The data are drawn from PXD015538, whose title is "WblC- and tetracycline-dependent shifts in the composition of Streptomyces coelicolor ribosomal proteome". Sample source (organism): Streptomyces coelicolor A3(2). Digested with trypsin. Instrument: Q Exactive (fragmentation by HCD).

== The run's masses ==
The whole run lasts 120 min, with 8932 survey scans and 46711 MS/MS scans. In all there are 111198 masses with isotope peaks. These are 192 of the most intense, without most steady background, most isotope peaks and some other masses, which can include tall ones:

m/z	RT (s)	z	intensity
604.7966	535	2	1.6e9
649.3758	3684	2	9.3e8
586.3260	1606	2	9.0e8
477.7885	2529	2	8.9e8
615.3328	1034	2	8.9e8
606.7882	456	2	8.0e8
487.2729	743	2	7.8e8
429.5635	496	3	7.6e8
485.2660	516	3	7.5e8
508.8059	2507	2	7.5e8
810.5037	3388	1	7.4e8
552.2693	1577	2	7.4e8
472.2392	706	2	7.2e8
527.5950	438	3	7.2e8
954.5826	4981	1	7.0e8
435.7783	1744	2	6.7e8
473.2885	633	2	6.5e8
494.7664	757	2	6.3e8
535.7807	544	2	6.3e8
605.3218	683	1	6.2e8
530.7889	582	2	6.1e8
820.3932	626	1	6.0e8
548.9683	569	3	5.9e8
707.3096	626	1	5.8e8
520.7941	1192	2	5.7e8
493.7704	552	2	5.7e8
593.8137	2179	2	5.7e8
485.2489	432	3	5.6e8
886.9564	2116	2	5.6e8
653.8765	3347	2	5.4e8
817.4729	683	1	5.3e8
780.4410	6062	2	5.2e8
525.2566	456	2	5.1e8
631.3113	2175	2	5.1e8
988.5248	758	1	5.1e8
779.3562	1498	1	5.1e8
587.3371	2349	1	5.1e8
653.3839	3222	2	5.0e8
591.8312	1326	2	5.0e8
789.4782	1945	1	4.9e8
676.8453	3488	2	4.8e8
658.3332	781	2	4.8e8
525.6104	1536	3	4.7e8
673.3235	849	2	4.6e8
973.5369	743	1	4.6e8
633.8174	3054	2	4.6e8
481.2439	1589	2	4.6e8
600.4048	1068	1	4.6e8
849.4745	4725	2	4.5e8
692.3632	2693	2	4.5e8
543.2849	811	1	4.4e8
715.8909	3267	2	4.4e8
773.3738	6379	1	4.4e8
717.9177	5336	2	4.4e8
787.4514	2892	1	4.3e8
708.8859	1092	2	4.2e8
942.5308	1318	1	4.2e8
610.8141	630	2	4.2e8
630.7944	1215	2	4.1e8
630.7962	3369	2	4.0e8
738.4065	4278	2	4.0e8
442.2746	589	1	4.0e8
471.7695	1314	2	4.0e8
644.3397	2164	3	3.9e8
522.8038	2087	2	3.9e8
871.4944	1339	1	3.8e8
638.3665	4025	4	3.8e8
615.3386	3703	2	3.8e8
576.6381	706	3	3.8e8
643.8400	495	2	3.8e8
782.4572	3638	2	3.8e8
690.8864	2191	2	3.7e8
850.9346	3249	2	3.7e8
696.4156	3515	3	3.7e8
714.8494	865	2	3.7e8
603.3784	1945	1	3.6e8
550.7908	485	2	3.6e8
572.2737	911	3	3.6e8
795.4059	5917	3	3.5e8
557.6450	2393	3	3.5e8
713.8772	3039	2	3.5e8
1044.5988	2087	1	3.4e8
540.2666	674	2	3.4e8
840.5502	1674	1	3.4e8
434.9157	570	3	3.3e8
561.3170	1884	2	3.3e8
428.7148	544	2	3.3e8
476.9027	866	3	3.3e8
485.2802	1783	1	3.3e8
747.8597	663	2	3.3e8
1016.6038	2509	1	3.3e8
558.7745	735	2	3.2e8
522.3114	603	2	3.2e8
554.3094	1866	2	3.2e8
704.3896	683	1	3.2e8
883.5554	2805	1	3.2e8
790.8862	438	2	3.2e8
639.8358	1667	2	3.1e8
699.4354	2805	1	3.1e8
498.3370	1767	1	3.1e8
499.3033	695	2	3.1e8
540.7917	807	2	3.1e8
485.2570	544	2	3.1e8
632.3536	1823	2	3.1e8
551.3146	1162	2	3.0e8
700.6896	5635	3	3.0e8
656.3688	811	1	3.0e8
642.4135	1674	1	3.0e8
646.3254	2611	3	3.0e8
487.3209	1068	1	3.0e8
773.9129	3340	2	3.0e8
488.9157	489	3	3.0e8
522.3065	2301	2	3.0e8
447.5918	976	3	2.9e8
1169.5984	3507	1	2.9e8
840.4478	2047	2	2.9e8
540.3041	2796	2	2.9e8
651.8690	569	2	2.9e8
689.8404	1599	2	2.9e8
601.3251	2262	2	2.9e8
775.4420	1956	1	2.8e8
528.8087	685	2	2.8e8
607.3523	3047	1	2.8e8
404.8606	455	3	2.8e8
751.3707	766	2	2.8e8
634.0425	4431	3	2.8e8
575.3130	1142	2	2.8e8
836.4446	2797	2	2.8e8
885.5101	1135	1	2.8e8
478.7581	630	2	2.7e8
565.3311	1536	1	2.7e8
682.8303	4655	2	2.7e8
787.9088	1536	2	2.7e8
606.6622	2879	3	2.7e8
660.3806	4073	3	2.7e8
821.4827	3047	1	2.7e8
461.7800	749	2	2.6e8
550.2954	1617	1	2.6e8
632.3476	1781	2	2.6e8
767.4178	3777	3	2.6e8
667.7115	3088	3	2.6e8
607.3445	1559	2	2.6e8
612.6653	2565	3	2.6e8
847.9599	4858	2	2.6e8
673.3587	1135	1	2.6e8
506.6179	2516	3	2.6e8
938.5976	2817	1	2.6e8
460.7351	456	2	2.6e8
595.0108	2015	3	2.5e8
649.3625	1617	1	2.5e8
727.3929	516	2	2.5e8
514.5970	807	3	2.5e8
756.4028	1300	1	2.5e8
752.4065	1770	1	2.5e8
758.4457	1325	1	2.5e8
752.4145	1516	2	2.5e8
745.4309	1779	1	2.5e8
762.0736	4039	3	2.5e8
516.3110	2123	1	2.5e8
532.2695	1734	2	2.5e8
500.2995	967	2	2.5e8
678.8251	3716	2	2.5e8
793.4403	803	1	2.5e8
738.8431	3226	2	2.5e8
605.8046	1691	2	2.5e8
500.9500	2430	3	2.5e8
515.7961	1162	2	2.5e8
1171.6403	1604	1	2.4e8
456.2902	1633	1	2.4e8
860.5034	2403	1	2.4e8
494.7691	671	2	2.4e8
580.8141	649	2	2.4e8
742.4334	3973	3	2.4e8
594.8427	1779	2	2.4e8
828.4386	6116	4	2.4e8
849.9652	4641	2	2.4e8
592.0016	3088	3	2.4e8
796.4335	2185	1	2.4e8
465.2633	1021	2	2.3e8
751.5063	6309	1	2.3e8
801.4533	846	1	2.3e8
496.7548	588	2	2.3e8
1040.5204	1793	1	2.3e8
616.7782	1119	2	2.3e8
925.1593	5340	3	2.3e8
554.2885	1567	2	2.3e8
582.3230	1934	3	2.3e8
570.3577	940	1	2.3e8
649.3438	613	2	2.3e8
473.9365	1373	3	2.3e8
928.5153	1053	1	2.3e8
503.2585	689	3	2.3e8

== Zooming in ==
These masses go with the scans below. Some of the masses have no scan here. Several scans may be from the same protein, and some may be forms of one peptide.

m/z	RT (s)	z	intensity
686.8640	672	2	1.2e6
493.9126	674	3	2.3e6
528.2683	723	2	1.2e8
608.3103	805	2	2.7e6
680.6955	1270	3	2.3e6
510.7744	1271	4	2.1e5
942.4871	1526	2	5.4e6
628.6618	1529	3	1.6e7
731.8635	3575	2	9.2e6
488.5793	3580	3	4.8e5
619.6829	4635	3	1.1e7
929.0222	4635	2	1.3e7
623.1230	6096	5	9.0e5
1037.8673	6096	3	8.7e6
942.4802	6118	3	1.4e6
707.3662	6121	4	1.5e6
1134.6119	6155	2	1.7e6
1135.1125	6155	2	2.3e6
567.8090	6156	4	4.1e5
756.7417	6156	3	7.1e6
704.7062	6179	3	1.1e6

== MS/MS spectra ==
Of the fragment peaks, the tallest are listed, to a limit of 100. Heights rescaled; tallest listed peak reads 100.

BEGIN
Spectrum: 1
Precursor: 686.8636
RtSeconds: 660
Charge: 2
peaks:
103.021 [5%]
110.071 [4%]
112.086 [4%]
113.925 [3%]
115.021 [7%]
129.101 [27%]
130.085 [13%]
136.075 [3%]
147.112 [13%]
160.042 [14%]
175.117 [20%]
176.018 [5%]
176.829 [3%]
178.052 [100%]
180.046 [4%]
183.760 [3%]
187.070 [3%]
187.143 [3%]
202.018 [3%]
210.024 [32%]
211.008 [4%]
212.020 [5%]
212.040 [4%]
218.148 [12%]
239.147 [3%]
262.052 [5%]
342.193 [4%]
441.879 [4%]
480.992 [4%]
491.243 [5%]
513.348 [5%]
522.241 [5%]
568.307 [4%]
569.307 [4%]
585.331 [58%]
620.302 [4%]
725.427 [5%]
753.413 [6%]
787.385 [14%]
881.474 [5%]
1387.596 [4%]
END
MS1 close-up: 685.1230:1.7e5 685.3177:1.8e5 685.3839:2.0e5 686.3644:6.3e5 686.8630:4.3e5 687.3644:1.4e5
Fragment assignments:
ion	m/z
y1 +K	147.112
y2 +A	218.148
y5 +SGE	491.243
y8 +PAQ	787.385
b5	585.331
b7 +PA	753.413
b8 +Q	881.474
y1-H2O	129.101
y1-NH3	130.085
b2-NH3	239.147
b5-NH3	568.307
a7	725.427
imm R-NH3	112.086
b5-NH3 isotope	569.307
Leading candidate: RVLTDPAQSGEAK at M+1
Probability: 0.90
Could also be: -
From: ATP synthase subunit delta (atpH, Q9K4D6)

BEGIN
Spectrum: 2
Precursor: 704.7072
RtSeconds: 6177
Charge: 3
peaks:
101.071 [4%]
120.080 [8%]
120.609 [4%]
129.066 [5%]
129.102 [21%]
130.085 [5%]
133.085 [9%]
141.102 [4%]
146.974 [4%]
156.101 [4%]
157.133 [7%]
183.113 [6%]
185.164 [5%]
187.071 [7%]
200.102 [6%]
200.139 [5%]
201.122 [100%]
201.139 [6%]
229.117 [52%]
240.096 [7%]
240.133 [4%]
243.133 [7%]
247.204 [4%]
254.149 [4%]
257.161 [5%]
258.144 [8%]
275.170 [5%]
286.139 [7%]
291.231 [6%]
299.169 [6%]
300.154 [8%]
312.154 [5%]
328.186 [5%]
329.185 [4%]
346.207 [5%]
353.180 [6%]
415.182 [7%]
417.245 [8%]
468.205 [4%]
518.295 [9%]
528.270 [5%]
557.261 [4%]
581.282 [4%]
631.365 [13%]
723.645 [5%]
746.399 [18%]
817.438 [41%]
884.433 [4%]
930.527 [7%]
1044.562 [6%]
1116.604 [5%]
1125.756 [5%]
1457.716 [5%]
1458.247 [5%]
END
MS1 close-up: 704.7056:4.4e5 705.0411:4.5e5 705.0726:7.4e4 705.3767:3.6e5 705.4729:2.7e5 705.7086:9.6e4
Fragment assignments:
ion	m/z
y2 +QK	275.170
y3 +A	346.207
y4 +A	417.245
y5 +T	518.295
y6 +L	631.365
y7 +D	746.399
y8 +A	817.438
y9 +I	930.527
y10 +N	1044.562
b2 +DL	229.117
b3 +V	328.186
b8	884.433
y1-H2O	129.102
y1-NH3	130.085
y2-H2O	257.161
y2-NH3	258.144
y3-NH3	329.185
a2	201.122
internal DA	187.071
internal AQ	200.102
internal LE	243.133
internal VDA	286.139
internal LAN	299.169
internal DAL	300.154
imm Q	101.071
Leading candidate: DLVDALEQLANIADLTAAQK
Probability: 0.99
Could also be: -
From: ATP synthase subunit delta (atpH, Q9K4D6)

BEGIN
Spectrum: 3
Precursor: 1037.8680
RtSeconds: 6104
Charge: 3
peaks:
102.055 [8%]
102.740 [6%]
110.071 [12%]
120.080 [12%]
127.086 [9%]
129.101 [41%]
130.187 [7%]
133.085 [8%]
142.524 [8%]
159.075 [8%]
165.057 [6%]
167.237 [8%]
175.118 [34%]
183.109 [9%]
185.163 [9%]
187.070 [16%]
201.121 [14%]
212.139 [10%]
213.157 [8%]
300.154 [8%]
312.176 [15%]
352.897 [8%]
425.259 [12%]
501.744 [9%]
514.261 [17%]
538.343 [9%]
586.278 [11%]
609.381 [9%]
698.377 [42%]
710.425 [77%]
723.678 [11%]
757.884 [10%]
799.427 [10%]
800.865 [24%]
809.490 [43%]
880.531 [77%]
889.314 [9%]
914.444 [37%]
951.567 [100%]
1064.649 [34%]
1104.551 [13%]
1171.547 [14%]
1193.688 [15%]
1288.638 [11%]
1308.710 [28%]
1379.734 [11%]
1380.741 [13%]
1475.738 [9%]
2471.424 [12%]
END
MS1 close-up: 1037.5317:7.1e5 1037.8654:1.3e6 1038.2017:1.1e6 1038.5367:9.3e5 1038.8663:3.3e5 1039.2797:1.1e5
Fragment assignments:
ion	m/z
y1 +R	175.118
y2 +H	312.176
y3 +L	425.259
y4 +L	538.343
y5 +A	609.381
y6 +T	710.425
y7 +V	809.490
y8 +A	880.531
y9 +A	951.567
y10 +L	1064.649
y11 +E	1193.688
y12 +D	1308.710
y13 +A	1379.734
b4	514.261
b6 +AL	698.377
b7 +T	799.427
b8 +D	914.444
b12	1288.638
b11-H2O	1171.547
b11-H2O²⁺	586.278
b16-H2O²⁺	800.865
a1	102.055
internal DA-CO	159.075
internal DA	187.070
internal SL	201.121
internal LDA	300.154
imm H	110.071
y13 isotope	1380.741
Leading candidate: ERLDALTDSTSVDAGSLADELAAVTALLHR at M+1
Probability: 0.99
Could also be: -
From: ATP synthase subunit delta (atpH, Q9K4D6)

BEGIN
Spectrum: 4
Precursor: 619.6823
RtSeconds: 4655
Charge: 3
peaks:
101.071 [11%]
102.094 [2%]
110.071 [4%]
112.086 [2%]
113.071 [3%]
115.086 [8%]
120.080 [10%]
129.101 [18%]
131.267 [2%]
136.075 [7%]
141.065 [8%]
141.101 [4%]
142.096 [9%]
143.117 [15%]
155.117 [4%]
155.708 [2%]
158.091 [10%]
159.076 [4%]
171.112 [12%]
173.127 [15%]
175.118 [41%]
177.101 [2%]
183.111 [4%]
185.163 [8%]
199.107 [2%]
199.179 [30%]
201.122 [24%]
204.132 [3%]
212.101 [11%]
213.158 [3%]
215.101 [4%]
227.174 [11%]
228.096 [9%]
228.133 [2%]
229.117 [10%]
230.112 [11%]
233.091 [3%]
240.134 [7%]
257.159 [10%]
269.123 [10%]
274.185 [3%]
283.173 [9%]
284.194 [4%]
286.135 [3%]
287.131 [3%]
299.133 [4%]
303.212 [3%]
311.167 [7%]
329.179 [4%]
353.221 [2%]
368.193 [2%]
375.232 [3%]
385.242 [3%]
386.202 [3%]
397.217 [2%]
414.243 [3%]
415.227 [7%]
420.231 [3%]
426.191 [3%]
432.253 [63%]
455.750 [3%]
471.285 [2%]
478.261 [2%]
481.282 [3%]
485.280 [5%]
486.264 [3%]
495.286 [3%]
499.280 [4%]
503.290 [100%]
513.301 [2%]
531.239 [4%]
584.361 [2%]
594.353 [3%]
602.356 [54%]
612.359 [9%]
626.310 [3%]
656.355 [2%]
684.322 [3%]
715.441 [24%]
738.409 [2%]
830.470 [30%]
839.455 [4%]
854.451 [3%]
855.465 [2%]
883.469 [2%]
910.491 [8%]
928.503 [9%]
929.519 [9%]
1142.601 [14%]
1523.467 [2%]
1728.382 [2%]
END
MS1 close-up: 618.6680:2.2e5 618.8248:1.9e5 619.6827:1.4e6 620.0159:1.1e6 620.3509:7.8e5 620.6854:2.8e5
Fragment assignments:
ion	m/z
y1 +R	175.118
y2 +V	274.185
y3 +T	375.232
y4 +G	432.253
y5 +A	503.290
y6 +V	602.356
y7 +L	715.441
y8 +D	830.470
b2 +LL	227.174
b3 +G	284.194
b4 +T	385.242
b5 +Q	513.301
b10	928.503
b12 +VD	1142.601
y1-NH3	158.091
y2-NH3	257.159
y4-H2O	414.243
y4-NH3	415.227
y5-H2O	485.280
y5-NH3	486.264
b5-H2O	495.286
b6-H2O	594.353
b8-H2O	738.409
b9-H2O	839.455
b10-H2O	910.491
a2	199.179
internal GT-H2O	141.065
internal LG-CO	143.117
internal GT	159.076
internal LG	171.112
internal TV-CO	173.127
internal TV-H2O	183.111
internal LV-CO	185.163
internal TV	201.122
internal TQ-H2O	212.101
internal LV	213.158
internal VD	215.101
internal QV	228.133
internal DL	229.117
internal TQ	230.112
internal GTQ-H2O	269.123
internal AVD	286.135
internal GTQ	287.131
internal TQV-H2O	311.167
internal TQV	329.179
internal GTQV	386.202
imm Q	101.071
imm R-NH3	112.086
Leading candidate: LLGTQVSGTAVDLVAGTVR
Probability: 0.99
Could also be: -
From: ATP synthase subunit delta (atpH, Q9K4D6)

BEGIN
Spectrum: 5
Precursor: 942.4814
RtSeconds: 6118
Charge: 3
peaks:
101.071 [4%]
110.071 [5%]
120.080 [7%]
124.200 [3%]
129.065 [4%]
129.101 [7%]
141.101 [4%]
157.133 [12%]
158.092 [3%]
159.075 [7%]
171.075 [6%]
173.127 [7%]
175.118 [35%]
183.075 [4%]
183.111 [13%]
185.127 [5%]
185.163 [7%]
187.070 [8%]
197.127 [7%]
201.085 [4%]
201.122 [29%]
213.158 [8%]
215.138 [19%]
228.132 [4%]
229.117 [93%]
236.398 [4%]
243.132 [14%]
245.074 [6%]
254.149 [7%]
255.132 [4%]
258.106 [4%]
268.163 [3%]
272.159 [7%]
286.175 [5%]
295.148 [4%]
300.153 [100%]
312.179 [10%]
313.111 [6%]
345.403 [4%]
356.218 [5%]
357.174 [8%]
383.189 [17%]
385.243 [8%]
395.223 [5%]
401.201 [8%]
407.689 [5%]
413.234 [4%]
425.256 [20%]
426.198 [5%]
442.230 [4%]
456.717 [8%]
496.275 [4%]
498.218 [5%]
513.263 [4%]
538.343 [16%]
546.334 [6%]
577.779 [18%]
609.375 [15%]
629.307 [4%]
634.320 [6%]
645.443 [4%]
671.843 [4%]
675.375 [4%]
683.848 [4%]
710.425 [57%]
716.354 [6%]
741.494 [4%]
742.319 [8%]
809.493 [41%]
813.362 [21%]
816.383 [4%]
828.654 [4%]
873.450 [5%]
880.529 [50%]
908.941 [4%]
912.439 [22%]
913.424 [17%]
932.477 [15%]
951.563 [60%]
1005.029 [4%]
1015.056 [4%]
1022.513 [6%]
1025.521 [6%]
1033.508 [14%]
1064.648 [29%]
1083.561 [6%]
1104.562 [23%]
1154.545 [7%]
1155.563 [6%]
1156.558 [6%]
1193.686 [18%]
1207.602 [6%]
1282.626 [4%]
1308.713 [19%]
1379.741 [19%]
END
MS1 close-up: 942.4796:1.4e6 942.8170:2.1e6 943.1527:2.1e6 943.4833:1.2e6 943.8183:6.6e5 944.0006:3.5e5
Fragment assignments:
ion	m/z
y1 +R	175.118
y2 +H	312.179
y3 +L	425.256
y4 +L	538.343
y5 +A	609.375
y6 +T	710.425
y7 +V	809.493
y8 +A	880.529
y9 +A	951.563
y10 +L	1064.648
y11 +E	1193.686
y12 +D	1308.713
y13 +A	1379.741
y20²⁺	1005.029
b2 +LD	229.117
b3 +A	300.153
b4 +L	413.234
b6 +TD	629.307
b7 +S	716.354
y1-NH3	158.092
y2-NH3	295.148
b4-H2O	395.223
b5-H2O	496.275
a2	201.122
a3	272.159
a4	385.243
internal AG-CO	101.071
internal AG	129.065
internal AL-CO	157.133
internal DA-CO	159.075
internal AL	185.127
internal DA	187.070
internal LT-H2O	197.127
internal LT	215.138
internal EL	243.132
internal DE	245.074
internal ALT-H2O	268.163
internal ALT	286.175
internal DALT	401.201
imm H	110.071
Leading candidate: LDALTDSTSVDAGSLADELAAVTALLHR
Probability: 0.99
Could also be: -
From: ATP synthase subunit delta (atpH, Q9K4D6)

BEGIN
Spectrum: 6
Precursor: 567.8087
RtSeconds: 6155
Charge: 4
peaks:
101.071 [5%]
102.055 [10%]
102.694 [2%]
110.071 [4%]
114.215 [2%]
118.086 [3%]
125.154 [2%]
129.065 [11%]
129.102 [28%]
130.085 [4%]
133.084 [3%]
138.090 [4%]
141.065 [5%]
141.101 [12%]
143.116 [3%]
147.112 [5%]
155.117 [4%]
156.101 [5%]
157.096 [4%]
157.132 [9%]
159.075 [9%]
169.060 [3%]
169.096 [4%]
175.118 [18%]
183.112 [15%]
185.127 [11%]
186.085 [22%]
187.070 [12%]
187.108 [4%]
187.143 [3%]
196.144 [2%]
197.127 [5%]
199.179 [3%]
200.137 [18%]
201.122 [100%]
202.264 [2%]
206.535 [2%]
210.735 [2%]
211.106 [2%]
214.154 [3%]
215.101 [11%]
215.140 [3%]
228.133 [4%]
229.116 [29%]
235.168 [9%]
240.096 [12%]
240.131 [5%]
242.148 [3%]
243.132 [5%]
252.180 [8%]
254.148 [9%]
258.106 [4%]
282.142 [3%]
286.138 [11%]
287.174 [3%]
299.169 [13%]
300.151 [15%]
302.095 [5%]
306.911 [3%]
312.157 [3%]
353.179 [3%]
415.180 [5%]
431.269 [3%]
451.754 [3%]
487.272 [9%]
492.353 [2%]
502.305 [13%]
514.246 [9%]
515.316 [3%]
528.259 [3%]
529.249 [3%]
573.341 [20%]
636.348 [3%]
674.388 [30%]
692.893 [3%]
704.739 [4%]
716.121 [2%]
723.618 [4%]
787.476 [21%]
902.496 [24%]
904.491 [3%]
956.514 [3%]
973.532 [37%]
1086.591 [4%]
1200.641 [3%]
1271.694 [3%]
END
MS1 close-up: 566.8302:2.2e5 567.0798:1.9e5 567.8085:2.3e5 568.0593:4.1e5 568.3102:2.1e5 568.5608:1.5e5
Relative to scan 2, this peptide measures about 156.11 Da heavier. The peaks in common include scan 2's b2. Moved by the same mass: scan 2's y2 to 431.269 (y3 here), y3 to 502.305 (y4 here), y4 to 573.341 (y5 here), y5 to 674.388 (y6 here), y6 to 787.476 (y7 here).
Fragment assignments:
ion	m/z
y1 +R	175.118
y3 +QK	431.269
y4 +A	502.305
y5 +A	573.341
y5²⁺	287.174
y6 +T	674.388
y7 +L	787.476
y8 +D	902.496
y8²⁺	451.754
y9 +A	973.532
y9²⁺	487.272
y12 +ANI	1271.694
y12²⁺	636.348
y13²⁺ +L	692.893
b2 +DL	229.116
b5 +VDA	514.246
y9-NH3	956.514
y17-H2O²⁺	904.491
b2-H2O	211.106
a2	201.122
internal AL-CO	157.132
internal DA-CO	159.075
internal AL	185.127
internal AN	186.085
internal DA	187.070
internal VD-CO	187.108
internal NI-CO	200.137
internal QL-CO	214.154
internal VD	215.101
internal NI	228.133
internal EQ-H2O	240.096
internal QL	242.148
internal LE	243.132
internal EQ	258.106
internal VDA	286.138
internal LAN	299.169
internal DAL	300.151
imm Q	101.071
imm E	102.055
Leading candidate: DLVDALEQLANIADLTAAQKR
Probability: 0.99
Could also be: -
From: ATP synthase subunit delta (atpH, Q9K4D6)

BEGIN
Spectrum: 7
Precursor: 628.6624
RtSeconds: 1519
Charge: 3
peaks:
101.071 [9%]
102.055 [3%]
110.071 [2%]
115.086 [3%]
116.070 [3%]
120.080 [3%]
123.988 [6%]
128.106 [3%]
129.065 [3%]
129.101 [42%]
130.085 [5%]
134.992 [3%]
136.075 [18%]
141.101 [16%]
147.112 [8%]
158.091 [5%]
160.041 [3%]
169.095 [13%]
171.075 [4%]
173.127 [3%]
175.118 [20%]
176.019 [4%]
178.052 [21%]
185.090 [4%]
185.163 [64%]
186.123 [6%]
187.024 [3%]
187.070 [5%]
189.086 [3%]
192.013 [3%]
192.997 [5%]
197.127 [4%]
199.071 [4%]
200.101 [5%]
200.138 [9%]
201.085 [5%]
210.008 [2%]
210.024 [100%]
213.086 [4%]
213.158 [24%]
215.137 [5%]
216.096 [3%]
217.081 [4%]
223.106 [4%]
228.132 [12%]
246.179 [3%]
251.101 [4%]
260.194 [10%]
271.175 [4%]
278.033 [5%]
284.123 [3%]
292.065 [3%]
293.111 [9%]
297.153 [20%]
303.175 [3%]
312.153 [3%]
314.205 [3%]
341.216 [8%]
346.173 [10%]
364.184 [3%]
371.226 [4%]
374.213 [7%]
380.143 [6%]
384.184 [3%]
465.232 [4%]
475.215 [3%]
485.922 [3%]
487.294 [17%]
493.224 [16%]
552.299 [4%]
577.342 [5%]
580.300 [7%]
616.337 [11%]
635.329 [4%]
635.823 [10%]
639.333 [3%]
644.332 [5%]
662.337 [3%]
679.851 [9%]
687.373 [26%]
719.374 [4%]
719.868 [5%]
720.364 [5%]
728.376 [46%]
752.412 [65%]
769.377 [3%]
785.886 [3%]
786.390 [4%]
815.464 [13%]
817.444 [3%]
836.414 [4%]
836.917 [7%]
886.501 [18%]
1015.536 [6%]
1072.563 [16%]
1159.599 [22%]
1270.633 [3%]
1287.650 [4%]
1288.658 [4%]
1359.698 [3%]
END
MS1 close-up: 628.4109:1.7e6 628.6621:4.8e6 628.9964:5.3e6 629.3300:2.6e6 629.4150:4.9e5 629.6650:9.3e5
Fragment assignments:
ion	m/z
y1 +R	175.118
y2 +Q	303.175
y3 +A	374.213
y4 +L	487.294
y5 +E	616.337
y6 +A	687.373
y7 +K	815.464
y8 +A	886.501
y9 +E	1015.536
y10 +G	1072.563
y11 +S	1159.599
y11²⁺	580.300
y12 +Q	1287.650
y12²⁺	644.332
y13²⁺ +A	679.851
y14²⁺ +P	728.376
y15²⁺ +D	785.886
y16²⁺ +T	836.414
b2 +VL	213.158
b3 +T	314.205
y1-NH3	158.091
y12-NH3	1270.633
y12-H2O²⁺	635.329
y12-NH3²⁺	635.823
y14-H2O²⁺	719.374
y14-NH3²⁺	719.868
a2	185.163
internal AKA	271.175
internal DPA	284.123
internal PAQ	297.153
internal PAQS	384.184
imm Q	101.071
imm E	102.055
y14-NH3²⁺ isotope	720.364
y15²⁺ isotope	786.390
y16²⁺ isotope	836.917
y12 isotope	1288.658
Leading candidate: VLTDPAQSGEAKAELAQR
Probability: 0.99
Could also be: -
From: ATP synthase subunit delta (atpH, Q9K4D6)

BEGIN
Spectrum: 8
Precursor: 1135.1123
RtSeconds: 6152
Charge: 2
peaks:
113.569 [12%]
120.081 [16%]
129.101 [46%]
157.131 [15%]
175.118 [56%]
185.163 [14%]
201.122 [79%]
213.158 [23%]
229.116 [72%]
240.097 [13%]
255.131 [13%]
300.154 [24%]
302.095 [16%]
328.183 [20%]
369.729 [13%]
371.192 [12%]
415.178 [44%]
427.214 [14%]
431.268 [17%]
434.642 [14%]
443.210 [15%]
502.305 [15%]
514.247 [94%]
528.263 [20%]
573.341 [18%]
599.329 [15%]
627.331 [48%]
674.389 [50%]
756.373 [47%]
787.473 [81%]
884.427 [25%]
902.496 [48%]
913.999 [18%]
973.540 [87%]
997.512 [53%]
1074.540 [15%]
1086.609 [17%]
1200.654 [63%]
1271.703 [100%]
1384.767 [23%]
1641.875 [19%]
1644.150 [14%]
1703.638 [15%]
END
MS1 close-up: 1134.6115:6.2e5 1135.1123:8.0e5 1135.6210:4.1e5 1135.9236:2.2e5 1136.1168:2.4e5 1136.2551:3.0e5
Fragment assignments:
ion	m/z
y1 +R	175.118
y3 +QK	431.268
y4 +A	502.305
y5 +A	573.341
y6 +T	674.389
y7 +L	787.473
y8 +D	902.496
y9 +A	973.540
y10 +I	1086.609
y11 +N	1200.654
y12 +A	1271.703
y13 +L	1384.767
y15 +EQ	1641.875
b2 +DL	229.116
b3 +V	328.183
b4 +D	443.210
b5 +A	514.247
b6 +L	627.331
b7 +E	756.373
b8 +Q	884.427
b9 +L	997.512
a2	201.122
internal LV-CO	185.163
internal LV	213.158
internal DAL	300.154
internal LEQ	371.192
Leading candidate: DLVDALEQLANIADLTAAQKR at M+1
Probability: 0.99
Could also be: -
From: ATP synthase subunit delta (atpH, Q9K4D6)

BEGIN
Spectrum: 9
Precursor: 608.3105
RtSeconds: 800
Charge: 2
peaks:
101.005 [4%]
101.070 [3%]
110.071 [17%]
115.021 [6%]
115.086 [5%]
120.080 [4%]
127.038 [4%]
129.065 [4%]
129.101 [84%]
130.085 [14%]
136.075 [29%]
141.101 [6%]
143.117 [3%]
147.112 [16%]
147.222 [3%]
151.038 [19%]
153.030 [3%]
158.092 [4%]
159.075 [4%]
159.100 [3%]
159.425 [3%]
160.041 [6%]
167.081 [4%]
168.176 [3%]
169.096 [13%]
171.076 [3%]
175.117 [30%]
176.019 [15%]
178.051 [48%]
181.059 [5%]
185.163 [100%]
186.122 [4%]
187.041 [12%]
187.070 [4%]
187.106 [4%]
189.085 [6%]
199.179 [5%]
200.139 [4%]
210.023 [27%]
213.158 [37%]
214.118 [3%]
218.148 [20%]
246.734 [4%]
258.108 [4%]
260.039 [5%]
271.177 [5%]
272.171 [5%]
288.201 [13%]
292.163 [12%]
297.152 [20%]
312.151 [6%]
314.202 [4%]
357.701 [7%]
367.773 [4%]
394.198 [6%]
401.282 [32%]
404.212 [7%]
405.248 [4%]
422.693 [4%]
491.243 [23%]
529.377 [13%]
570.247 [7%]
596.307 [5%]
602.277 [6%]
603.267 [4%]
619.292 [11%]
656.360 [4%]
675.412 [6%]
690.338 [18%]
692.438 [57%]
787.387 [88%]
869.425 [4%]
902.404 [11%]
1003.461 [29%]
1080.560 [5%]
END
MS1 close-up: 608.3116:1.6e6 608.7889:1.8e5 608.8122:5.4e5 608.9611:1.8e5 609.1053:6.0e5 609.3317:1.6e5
Relative to scan 7, the neutral mass is about 668.36 Da lighter. Shared peaks include that scan's b2 and b3. Moved by the same mass, divided by the ion's charge: scan 7's y8 to 218.148 (y2 here), y10 to 404.212 (y4 here), y11 to 491.243 (y5 here), y14²⁺ to 394.198 (y8²⁺ here).
Fragment assignments:
ion	m/z
y1 +K	147.112
y2 +A	218.148
y4 +GE	404.212
y5 +S	491.243
y7 +AQ	690.338
y8 +P	787.387
y8²⁺	394.198
y10 +TD	1003.461
b2 +VL	213.158
b3 +T	314.202
b9	869.425
y1-H2O	129.101
y1-NH3	130.085
y2-H2O	200.139
y6-NH3	602.277
a2	185.163
internal GEA	258.108
internal PAQ	297.152
internal PAQSGE	570.247
imm Q	101.070
Leading candidate: VLTDPAQSGEAK
Probability: 0.99
Could also be: -
From: ATP synthase subunit delta (atpH, Q9K4D6)

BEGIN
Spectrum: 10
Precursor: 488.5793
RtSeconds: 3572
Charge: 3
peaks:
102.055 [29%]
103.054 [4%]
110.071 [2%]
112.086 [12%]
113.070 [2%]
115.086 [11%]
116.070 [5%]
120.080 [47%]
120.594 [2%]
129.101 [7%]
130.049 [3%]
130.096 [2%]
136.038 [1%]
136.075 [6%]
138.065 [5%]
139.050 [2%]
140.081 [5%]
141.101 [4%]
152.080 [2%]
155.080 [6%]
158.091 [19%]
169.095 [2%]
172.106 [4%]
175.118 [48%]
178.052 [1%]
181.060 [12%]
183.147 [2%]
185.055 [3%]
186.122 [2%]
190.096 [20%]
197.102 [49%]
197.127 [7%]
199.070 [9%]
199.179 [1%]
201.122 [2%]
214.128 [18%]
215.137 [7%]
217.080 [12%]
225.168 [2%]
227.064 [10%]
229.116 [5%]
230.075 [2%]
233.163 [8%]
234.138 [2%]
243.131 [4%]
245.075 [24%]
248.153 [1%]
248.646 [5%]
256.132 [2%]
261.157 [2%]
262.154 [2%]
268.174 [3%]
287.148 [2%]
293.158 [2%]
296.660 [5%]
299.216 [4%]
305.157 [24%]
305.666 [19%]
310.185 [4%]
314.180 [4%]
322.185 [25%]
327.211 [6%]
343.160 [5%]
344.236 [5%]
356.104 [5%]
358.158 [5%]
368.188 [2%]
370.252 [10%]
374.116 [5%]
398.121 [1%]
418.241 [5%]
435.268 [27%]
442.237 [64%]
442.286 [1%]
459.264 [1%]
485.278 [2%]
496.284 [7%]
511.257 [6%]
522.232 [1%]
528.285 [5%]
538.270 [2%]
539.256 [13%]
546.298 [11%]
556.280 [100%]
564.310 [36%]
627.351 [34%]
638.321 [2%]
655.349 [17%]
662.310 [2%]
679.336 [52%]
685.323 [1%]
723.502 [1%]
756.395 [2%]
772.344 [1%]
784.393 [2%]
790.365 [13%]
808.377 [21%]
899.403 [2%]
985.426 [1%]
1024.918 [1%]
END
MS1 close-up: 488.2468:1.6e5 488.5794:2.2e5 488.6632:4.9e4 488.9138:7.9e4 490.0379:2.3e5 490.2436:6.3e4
Fragment assignments:
ion	m/z
y1 +R	175.118
y2 +F	322.185
y3 +L	435.268
y4 +E	564.310
y5 +D	679.336
y6 +E	808.377
b2 +GR	214.128
b3 +L	327.211
b4 +D	442.237
b5 +N	556.280
b6 +V	655.349
b7 +E	784.393
y1-NH3	158.091
y2-NH3	305.157
y3-NH3	418.241
y4-H2O	546.298
y5-NH3	662.310
y6-H2O	790.365
b2-NH3	197.102
b3-NH3	310.185
b5-H2O	538.270
b5-NH3	539.256
b6-NH3	638.321
a3	299.216
a5	528.285
a6	627.351
a7	756.395
internal LD-CO	201.122
internal EL-CO	215.137
internal ED-CO	217.080
internal ED-H2O	227.064
internal LD	229.116
internal DN	230.075
internal LF-CO	233.163
internal EL	243.131
internal ED	245.075
internal LF	261.157
internal LDN	343.160
internal EDE-H2O	356.104
internal DEL	358.158
internal EDE	374.116
imm E	102.055
imm R-NH3	112.086
imm F	120.080
Leading candidate: GRLDNVEDELFR at M+1
Probability: 0.99
Could also be: -
From: ATP synthase subunit delta (atpH, Q9K4D6)

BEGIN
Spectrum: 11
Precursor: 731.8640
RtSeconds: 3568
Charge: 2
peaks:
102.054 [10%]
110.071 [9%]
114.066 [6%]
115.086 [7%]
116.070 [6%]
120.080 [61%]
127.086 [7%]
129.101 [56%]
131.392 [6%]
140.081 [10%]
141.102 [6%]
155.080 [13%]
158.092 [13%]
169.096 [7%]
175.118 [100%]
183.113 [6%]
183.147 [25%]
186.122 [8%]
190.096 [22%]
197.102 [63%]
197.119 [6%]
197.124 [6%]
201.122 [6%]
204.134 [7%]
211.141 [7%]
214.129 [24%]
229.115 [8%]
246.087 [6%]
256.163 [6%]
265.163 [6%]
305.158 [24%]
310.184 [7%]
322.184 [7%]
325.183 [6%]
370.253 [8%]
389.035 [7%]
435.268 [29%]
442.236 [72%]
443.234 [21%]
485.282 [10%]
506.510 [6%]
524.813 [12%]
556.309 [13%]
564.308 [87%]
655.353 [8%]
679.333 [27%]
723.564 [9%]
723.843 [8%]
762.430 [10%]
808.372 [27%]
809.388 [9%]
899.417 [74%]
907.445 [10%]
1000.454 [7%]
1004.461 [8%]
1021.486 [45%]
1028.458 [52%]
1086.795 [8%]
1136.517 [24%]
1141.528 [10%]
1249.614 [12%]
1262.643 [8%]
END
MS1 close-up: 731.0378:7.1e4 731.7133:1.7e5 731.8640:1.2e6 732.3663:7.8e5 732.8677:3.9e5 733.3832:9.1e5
Fragment assignments:
ion	m/z
y1 +R	175.118
y2 +F	322.184
y3 +L	435.268
y4 +E	564.308
y5 +D	679.333
y6 +E	808.372
y7 +V	907.445
y8 +N	1021.486
y9 +D	1136.517
y10 +L	1249.614
b2 +GR	214.129
b4 +LD	442.236
b6 +NV	655.353
b8 +ED	899.417
b9 +E	1028.458
b10 +L	1141.528
y1-NH3	158.092
y2-NH3	305.158
y8-NH3	1004.461
b2-NH3	197.102
b3-NH3	310.184
internal LD-CO	201.122
internal LD	229.115
imm E	102.054
imm F	120.080
Leading candidate: GRLDNVEDELFR
Probability: 0.99
Could also be: -
From: ATP synthase subunit delta (atpH, Q9K4D6)

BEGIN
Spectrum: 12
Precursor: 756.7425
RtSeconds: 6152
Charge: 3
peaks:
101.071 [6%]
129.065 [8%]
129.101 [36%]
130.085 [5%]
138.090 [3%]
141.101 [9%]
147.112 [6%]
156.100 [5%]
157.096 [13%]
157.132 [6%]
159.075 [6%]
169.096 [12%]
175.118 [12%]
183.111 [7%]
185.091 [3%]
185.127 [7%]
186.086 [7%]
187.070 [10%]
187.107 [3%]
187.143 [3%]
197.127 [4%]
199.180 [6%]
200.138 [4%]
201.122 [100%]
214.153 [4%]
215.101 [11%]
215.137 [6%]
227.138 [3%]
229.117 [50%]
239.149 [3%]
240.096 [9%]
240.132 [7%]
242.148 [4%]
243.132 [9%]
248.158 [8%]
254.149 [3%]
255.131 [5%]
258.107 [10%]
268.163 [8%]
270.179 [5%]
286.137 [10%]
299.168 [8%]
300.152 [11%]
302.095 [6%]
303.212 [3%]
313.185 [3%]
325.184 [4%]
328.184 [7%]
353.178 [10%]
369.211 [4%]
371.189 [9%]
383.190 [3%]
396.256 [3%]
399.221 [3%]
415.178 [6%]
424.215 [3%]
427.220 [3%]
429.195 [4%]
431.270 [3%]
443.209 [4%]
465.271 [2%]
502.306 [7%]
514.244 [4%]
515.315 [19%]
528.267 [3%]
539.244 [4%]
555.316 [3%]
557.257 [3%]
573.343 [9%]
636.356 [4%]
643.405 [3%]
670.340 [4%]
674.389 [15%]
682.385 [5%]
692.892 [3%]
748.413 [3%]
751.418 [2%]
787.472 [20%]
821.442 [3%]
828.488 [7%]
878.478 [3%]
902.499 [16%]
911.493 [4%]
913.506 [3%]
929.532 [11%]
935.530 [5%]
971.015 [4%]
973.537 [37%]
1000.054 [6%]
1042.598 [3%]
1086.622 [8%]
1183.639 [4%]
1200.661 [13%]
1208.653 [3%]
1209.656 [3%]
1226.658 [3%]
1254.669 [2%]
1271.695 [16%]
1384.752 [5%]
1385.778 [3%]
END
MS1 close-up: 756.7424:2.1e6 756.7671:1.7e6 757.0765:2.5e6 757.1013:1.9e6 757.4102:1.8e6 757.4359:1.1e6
The same neutral mass as scan 6, at another charge and at about the same time. The peaks in common include that scan's y5, y6, y7, y8, y9, y12, y12²⁺ and y13²⁺.
Fragment assignments:
ion	m/z
y1 +R	175.118
y2 +K	303.212
y3 +Q	431.270
y4 +A	502.306
y5 +A	573.343
y6 +T	674.389
y7 +L	787.472
y8 +D	902.499
y9 +A	973.537
y10 +I	1086.622
y11 +N	1200.661
y12 +A	1271.695
y12²⁺	636.356
y13²⁺ +L	692.892
y15²⁺ +EQ	821.442
y17²⁺ +AL	913.506
y18²⁺ +D	971.015
b2 +DL	229.117
b3 +V	328.184
b4 +D	443.209
b5 +A	514.244
y11-NH3	1183.639
y12-NH3	1254.669
y14-NH3²⁺	748.413
a2	201.122
internal AL-CO	157.132
internal DA-CO	159.075
internal AL	185.127
internal AN	186.086
internal DA	187.070
internal VD-CO	187.107
internal LT-CO	187.143
internal LT-H2O	197.127
internal QL-CO	214.153
internal VD	215.101
internal LT	215.137
internal EQ-H2O	240.096
internal QL	242.148
internal LE	243.132
internal EQ	258.107
internal VDA	286.137
internal LAN	299.168
internal DAL	300.152
internal QLA	313.185
internal LEQ-H2O	353.178
internal LEQ	371.189
internal LVDA	399.221
internal DALE	429.195
imm Q	101.071
Leading candidate: DLVDALEQLANIADLTAAQKR
Probability: 0.99
Could also be: -
From: ATP synthase subunit delta (atpH, Q9K4D6)

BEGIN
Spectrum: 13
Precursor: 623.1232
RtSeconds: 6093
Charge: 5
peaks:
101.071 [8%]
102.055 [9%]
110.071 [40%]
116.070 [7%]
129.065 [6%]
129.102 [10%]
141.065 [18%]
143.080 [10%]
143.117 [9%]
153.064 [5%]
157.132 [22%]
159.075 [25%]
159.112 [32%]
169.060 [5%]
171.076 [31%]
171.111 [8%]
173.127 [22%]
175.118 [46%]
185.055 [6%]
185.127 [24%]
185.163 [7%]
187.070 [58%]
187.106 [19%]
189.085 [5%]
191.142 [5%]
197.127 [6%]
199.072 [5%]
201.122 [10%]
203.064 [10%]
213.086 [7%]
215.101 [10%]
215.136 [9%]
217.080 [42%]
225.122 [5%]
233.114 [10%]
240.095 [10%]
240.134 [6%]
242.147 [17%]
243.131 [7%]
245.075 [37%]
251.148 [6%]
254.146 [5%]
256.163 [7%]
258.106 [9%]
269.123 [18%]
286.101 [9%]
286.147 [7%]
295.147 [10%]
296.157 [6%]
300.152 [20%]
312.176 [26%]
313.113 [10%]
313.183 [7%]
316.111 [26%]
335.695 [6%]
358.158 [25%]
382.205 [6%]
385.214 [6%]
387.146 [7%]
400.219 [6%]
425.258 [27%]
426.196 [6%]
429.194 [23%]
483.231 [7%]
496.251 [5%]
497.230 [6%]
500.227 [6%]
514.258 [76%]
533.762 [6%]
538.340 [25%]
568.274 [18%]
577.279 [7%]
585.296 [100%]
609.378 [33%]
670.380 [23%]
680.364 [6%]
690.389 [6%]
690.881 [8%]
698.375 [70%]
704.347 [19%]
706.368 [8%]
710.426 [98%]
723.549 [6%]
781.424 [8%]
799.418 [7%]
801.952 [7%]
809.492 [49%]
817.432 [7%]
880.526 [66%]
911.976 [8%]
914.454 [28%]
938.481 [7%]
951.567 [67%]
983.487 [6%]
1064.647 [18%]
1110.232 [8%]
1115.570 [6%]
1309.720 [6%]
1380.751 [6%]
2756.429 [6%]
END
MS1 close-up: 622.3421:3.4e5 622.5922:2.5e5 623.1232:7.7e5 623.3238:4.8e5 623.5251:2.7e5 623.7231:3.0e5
Fragment assignments:
ion	m/z
y1 +R	175.118
y2 +H	312.176
y3 +L	425.258
y4 +L	538.340
y5 +A	609.378
y6 +T	710.426
y7 +V	809.492
y8 +A	880.526
y9 +A	951.567
y10 +L	1064.647
y13²⁺ +ADE	690.389
y18²⁺	911.976
b2 +ER	286.147
b4 +LD	514.258
b5 +A	585.296
b6 +L	698.375
b7 +T	799.418
b7²⁺	400.219
b8 +D	914.454
y2-NH3	295.147
b2-NH3	269.123
b3-NH3	382.205
b4-H2O	496.251
b4-NH3	497.230
b5-NH3	568.274
b6-H2O	680.364
b7-H2O	781.424
a1	102.055
a6	670.380
internal AG-CO	101.071
internal AG	129.065
internal AA	143.080
internal AV-CO	143.117
internal AL-CO	157.132
internal DA-CO	159.075
internal SV-CO	159.112
internal ST-H2O	171.076
internal AV	171.111
internal SL-CO	173.127
internal DS-H2O	185.055
internal AL	185.127
internal DA	187.070
internal SV	187.106
internal ST	189.085
internal LT-H2O	197.127
internal TD-H2O	199.072
internal SL	201.122
internal DS	203.064
internal VD	215.101
internal LT	215.136
internal TD	217.080
internal EL-H2O	225.122
internal AAV	242.147
internal EL	243.131
internal DE	245.075
internal LH	251.148
internal LAA	256.163
internal LDA	300.152
internal ADE	316.111
internal DEL	358.158
internal RLD	385.214
internal LADE	429.194
imm H	110.071
Leading candidate: ERLDALTDSTSVDAGSLADELAAVTALLHR at M+1
Probability: 0.99
Could also be: -
From: ATP synthase subunit delta (atpH, Q9K4D6)

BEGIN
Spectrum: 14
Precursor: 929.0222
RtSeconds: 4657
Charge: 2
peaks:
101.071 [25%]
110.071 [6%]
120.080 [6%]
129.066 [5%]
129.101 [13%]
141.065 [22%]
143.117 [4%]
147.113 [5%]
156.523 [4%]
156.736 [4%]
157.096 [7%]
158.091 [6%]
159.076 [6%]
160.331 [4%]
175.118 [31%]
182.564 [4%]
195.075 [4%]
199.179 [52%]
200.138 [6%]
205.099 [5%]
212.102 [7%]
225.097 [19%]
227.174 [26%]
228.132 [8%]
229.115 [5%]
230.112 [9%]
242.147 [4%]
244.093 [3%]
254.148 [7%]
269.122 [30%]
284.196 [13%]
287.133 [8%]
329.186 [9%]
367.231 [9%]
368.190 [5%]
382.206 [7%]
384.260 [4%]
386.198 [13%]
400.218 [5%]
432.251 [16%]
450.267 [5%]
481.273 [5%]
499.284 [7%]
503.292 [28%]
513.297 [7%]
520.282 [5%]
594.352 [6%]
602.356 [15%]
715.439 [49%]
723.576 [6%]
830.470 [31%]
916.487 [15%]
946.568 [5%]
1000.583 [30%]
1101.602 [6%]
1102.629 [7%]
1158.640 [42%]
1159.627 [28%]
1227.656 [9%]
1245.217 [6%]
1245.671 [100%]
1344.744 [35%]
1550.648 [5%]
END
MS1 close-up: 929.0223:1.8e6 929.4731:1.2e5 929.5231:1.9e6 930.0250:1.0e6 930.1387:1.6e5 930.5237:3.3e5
The same neutral mass as scan 4, in a different charge state and at about the same time. The peaks in common include scan 4's b3, b5, y1, y4, y5, y6, y7 and y8.
Fragment assignments:
ion	m/z
y1 +R	175.118
y4 +GTV	432.251
y5 +A	503.292
y6 +V	602.356
y7 +L	715.439
y8 +D	830.470
y10 +AV	1000.583
y11 +T	1101.602
y12 +G	1158.640
y13 +S	1245.671
y14 +V	1344.744
b2 +LL	227.174
b3 +G	284.196
b5 +TQ	513.297
y1-NH3	158.091
y13-H2O	1227.656
b4-H2O	367.231
b6-H2O	594.352
a2	199.179
internal AG	129.066
internal GT-H2O	141.065
internal GT	159.076
internal QV-CO	200.138
internal TQ-H2O	212.102
internal QV	228.132
internal DL	229.115
internal TQ	230.112
internal GTQ-H2O	269.122
internal GTQ	287.133
internal LGTQ	400.218
imm Q	101.071
Leading candidate: LLGTQVSGTAVDLVAGTVR
Probability: 0.99
Could also be: -
From: ATP synthase subunit delta (atpH, Q9K4D6)

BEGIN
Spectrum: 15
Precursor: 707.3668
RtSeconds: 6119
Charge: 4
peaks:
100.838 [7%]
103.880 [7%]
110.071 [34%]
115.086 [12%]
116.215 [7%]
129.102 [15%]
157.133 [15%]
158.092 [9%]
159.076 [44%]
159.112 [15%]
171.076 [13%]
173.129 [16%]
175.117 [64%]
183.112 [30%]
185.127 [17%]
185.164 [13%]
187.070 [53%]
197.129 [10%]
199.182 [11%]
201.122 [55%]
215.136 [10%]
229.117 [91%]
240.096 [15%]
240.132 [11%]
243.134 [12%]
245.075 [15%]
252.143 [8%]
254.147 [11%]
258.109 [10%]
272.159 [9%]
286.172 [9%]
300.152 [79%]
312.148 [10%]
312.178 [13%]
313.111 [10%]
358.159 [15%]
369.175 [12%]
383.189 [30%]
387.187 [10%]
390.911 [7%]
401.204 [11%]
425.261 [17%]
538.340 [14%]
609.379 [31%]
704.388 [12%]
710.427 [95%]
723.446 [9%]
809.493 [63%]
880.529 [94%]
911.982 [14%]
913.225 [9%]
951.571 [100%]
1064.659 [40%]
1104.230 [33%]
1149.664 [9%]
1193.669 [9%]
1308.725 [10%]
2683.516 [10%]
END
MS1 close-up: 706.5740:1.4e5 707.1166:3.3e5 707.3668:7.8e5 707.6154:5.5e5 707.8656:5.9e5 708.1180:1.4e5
Fragment assignments:
ion	m/z
y1 +R	175.117
y2 +H	312.178
y3 +L	425.261
y4 +L	538.340
y5 +A	609.379
y6 +T	710.427
y7 +V	809.493
y8 +A	880.529
y9 +A	951.571
y10 +L	1064.659
y11 +E	1193.669
y12 +D	1308.725
y18²⁺	911.982
b2 +LD	229.117
b3 +A	300.152
y1-NH3	158.092
a2	201.122
a3	272.159
internal AL-CO	157.133
internal DA-CO	159.076
internal AL	185.127
internal DA	187.070
internal LT-H2O	197.129
internal LT	215.136
internal EL	243.134
internal DE	245.075
internal ALT	286.172
internal DEL	358.159
internal SLAD	387.187
internal DALT	401.204
imm H	110.071
Leading candidate: LDALTDSTSVDAGSLADELAAVTALLHR at M+1
Probability: 0.98
Could also be: -
From: ATP synthase subunit delta (atpH, Q9K4D6)

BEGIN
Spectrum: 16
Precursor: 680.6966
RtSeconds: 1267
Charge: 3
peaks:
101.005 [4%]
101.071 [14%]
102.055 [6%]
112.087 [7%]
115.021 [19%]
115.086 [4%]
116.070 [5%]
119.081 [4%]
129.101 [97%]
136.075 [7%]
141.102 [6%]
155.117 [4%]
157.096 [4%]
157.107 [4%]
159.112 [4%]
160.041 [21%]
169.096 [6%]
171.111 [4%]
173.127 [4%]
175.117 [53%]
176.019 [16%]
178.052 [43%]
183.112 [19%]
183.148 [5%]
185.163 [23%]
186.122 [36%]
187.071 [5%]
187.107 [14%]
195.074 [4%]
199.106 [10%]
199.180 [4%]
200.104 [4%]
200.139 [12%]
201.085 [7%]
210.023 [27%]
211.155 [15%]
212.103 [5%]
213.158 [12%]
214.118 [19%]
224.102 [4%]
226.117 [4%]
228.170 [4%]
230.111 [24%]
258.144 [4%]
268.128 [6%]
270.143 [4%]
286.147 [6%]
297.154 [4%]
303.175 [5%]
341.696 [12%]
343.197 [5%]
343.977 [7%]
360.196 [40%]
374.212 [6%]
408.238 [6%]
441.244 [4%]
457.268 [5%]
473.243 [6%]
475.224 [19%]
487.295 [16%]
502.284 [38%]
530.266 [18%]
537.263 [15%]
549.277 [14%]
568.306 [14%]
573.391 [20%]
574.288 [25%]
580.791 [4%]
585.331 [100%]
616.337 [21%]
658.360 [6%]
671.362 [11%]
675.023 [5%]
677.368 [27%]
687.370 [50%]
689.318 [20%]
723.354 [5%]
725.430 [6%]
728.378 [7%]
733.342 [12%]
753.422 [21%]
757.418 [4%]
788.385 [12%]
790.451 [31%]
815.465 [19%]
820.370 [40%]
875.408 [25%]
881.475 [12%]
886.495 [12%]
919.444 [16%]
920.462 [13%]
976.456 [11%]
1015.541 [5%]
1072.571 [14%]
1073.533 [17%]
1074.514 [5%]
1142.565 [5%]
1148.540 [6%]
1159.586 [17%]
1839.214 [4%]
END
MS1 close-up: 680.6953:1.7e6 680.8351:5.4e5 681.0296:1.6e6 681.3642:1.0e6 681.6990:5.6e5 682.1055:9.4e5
Compared with scan 7, the neutral mass is about 156.10 Da heavier. The peaks in common include scan 7's y5, y6, y7, y8, y9, y10, y11 and y14²⁺.
Fragment assignments:
ion	m/z
y1 +R	175.117
y2 +Q	303.175
y3 +A	374.212
y4 +L	487.295
y5 +E	616.337
y6 +A	687.370
y7 +K	815.465
y7²⁺	408.238
y8 +A	886.495
y9 +E	1015.541
y10 +G	1072.571
y11 +S	1159.586
y14²⁺ +PAQ	728.378
b5	585.331
b6²⁺ +P	341.696
b7 +A	753.422
b8 +Q	881.475
b8²⁺	441.244
y1-H2O	157.107
y2-NH3	286.147
y11-NH3	1142.565
b5-NH3	568.306
a7	725.430
prec-NH3³⁺	675.023
internal PAQ	297.154
imm Q	101.071
imm E	102.055
imm R-NH3	112.087
Leading candidate: RVLTDPAQSGEAKAELAQR
Probability: 0.99
Could also be: -
From: ATP synthase subunit delta (atpH, Q9K4D6)

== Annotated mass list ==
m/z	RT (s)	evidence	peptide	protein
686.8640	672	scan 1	RVLTDPAQSGEAK at M+1	atpH
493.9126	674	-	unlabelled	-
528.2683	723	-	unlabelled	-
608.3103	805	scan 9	VLTDPAQSGEAK	atpH
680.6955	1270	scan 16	RVLTDPAQSGEAKAELAQR	atpH
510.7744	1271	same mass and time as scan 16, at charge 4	RVLTDPAQSGEAKAELAQR	atpH
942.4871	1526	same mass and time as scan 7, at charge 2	VLTDPAQSGEAKAELAQR	atpH
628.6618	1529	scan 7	VLTDPAQSGEAKAELAQR	atpH
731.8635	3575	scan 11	GRLDNVEDELFR	atpH
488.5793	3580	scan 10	GRLDNVEDELFR at M+1	atpH
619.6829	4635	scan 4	LLGTQVSGTAVDLVAGTVR	atpH
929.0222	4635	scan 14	LLGTQVSGTAVDLVAGTVR	atpH
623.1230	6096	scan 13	ERLDALTDSTSVDAGSLADELAAVTALLHR at M+1	atpH
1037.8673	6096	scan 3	ERLDALTDSTSVDAGSLADELAAVTALLHR at M+1	atpH
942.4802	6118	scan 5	LDALTDSTSVDAGSLADELAAVTALLHR	atpH
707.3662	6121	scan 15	LDALTDSTSVDAGSLADELAAVTALLHR at M+1	atpH
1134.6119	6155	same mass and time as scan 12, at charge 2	DLVDALEQLANIADLTAAQKR	atpH
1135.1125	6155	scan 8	DLVDALEQLANIADLTAAQKR at M+1	atpH
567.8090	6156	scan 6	DLVDALEQLANIADLTAAQKR	atpH
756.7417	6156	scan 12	DLVDALEQLANIADLTAAQKR	atpH
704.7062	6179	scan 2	DLVDALEQLANIADLTAAQK	atpH

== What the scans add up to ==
- Scans 1, 2, 3, 4, 5, 6, 7, 8, 9, 10, 11, 12, 13, 14, 15 and 16: 10 peptides of ATP synthase subunit delta (atpH, Q9K4D6). These scans cover residues 17-46, 52-89 and 97-129 of its 274 residues.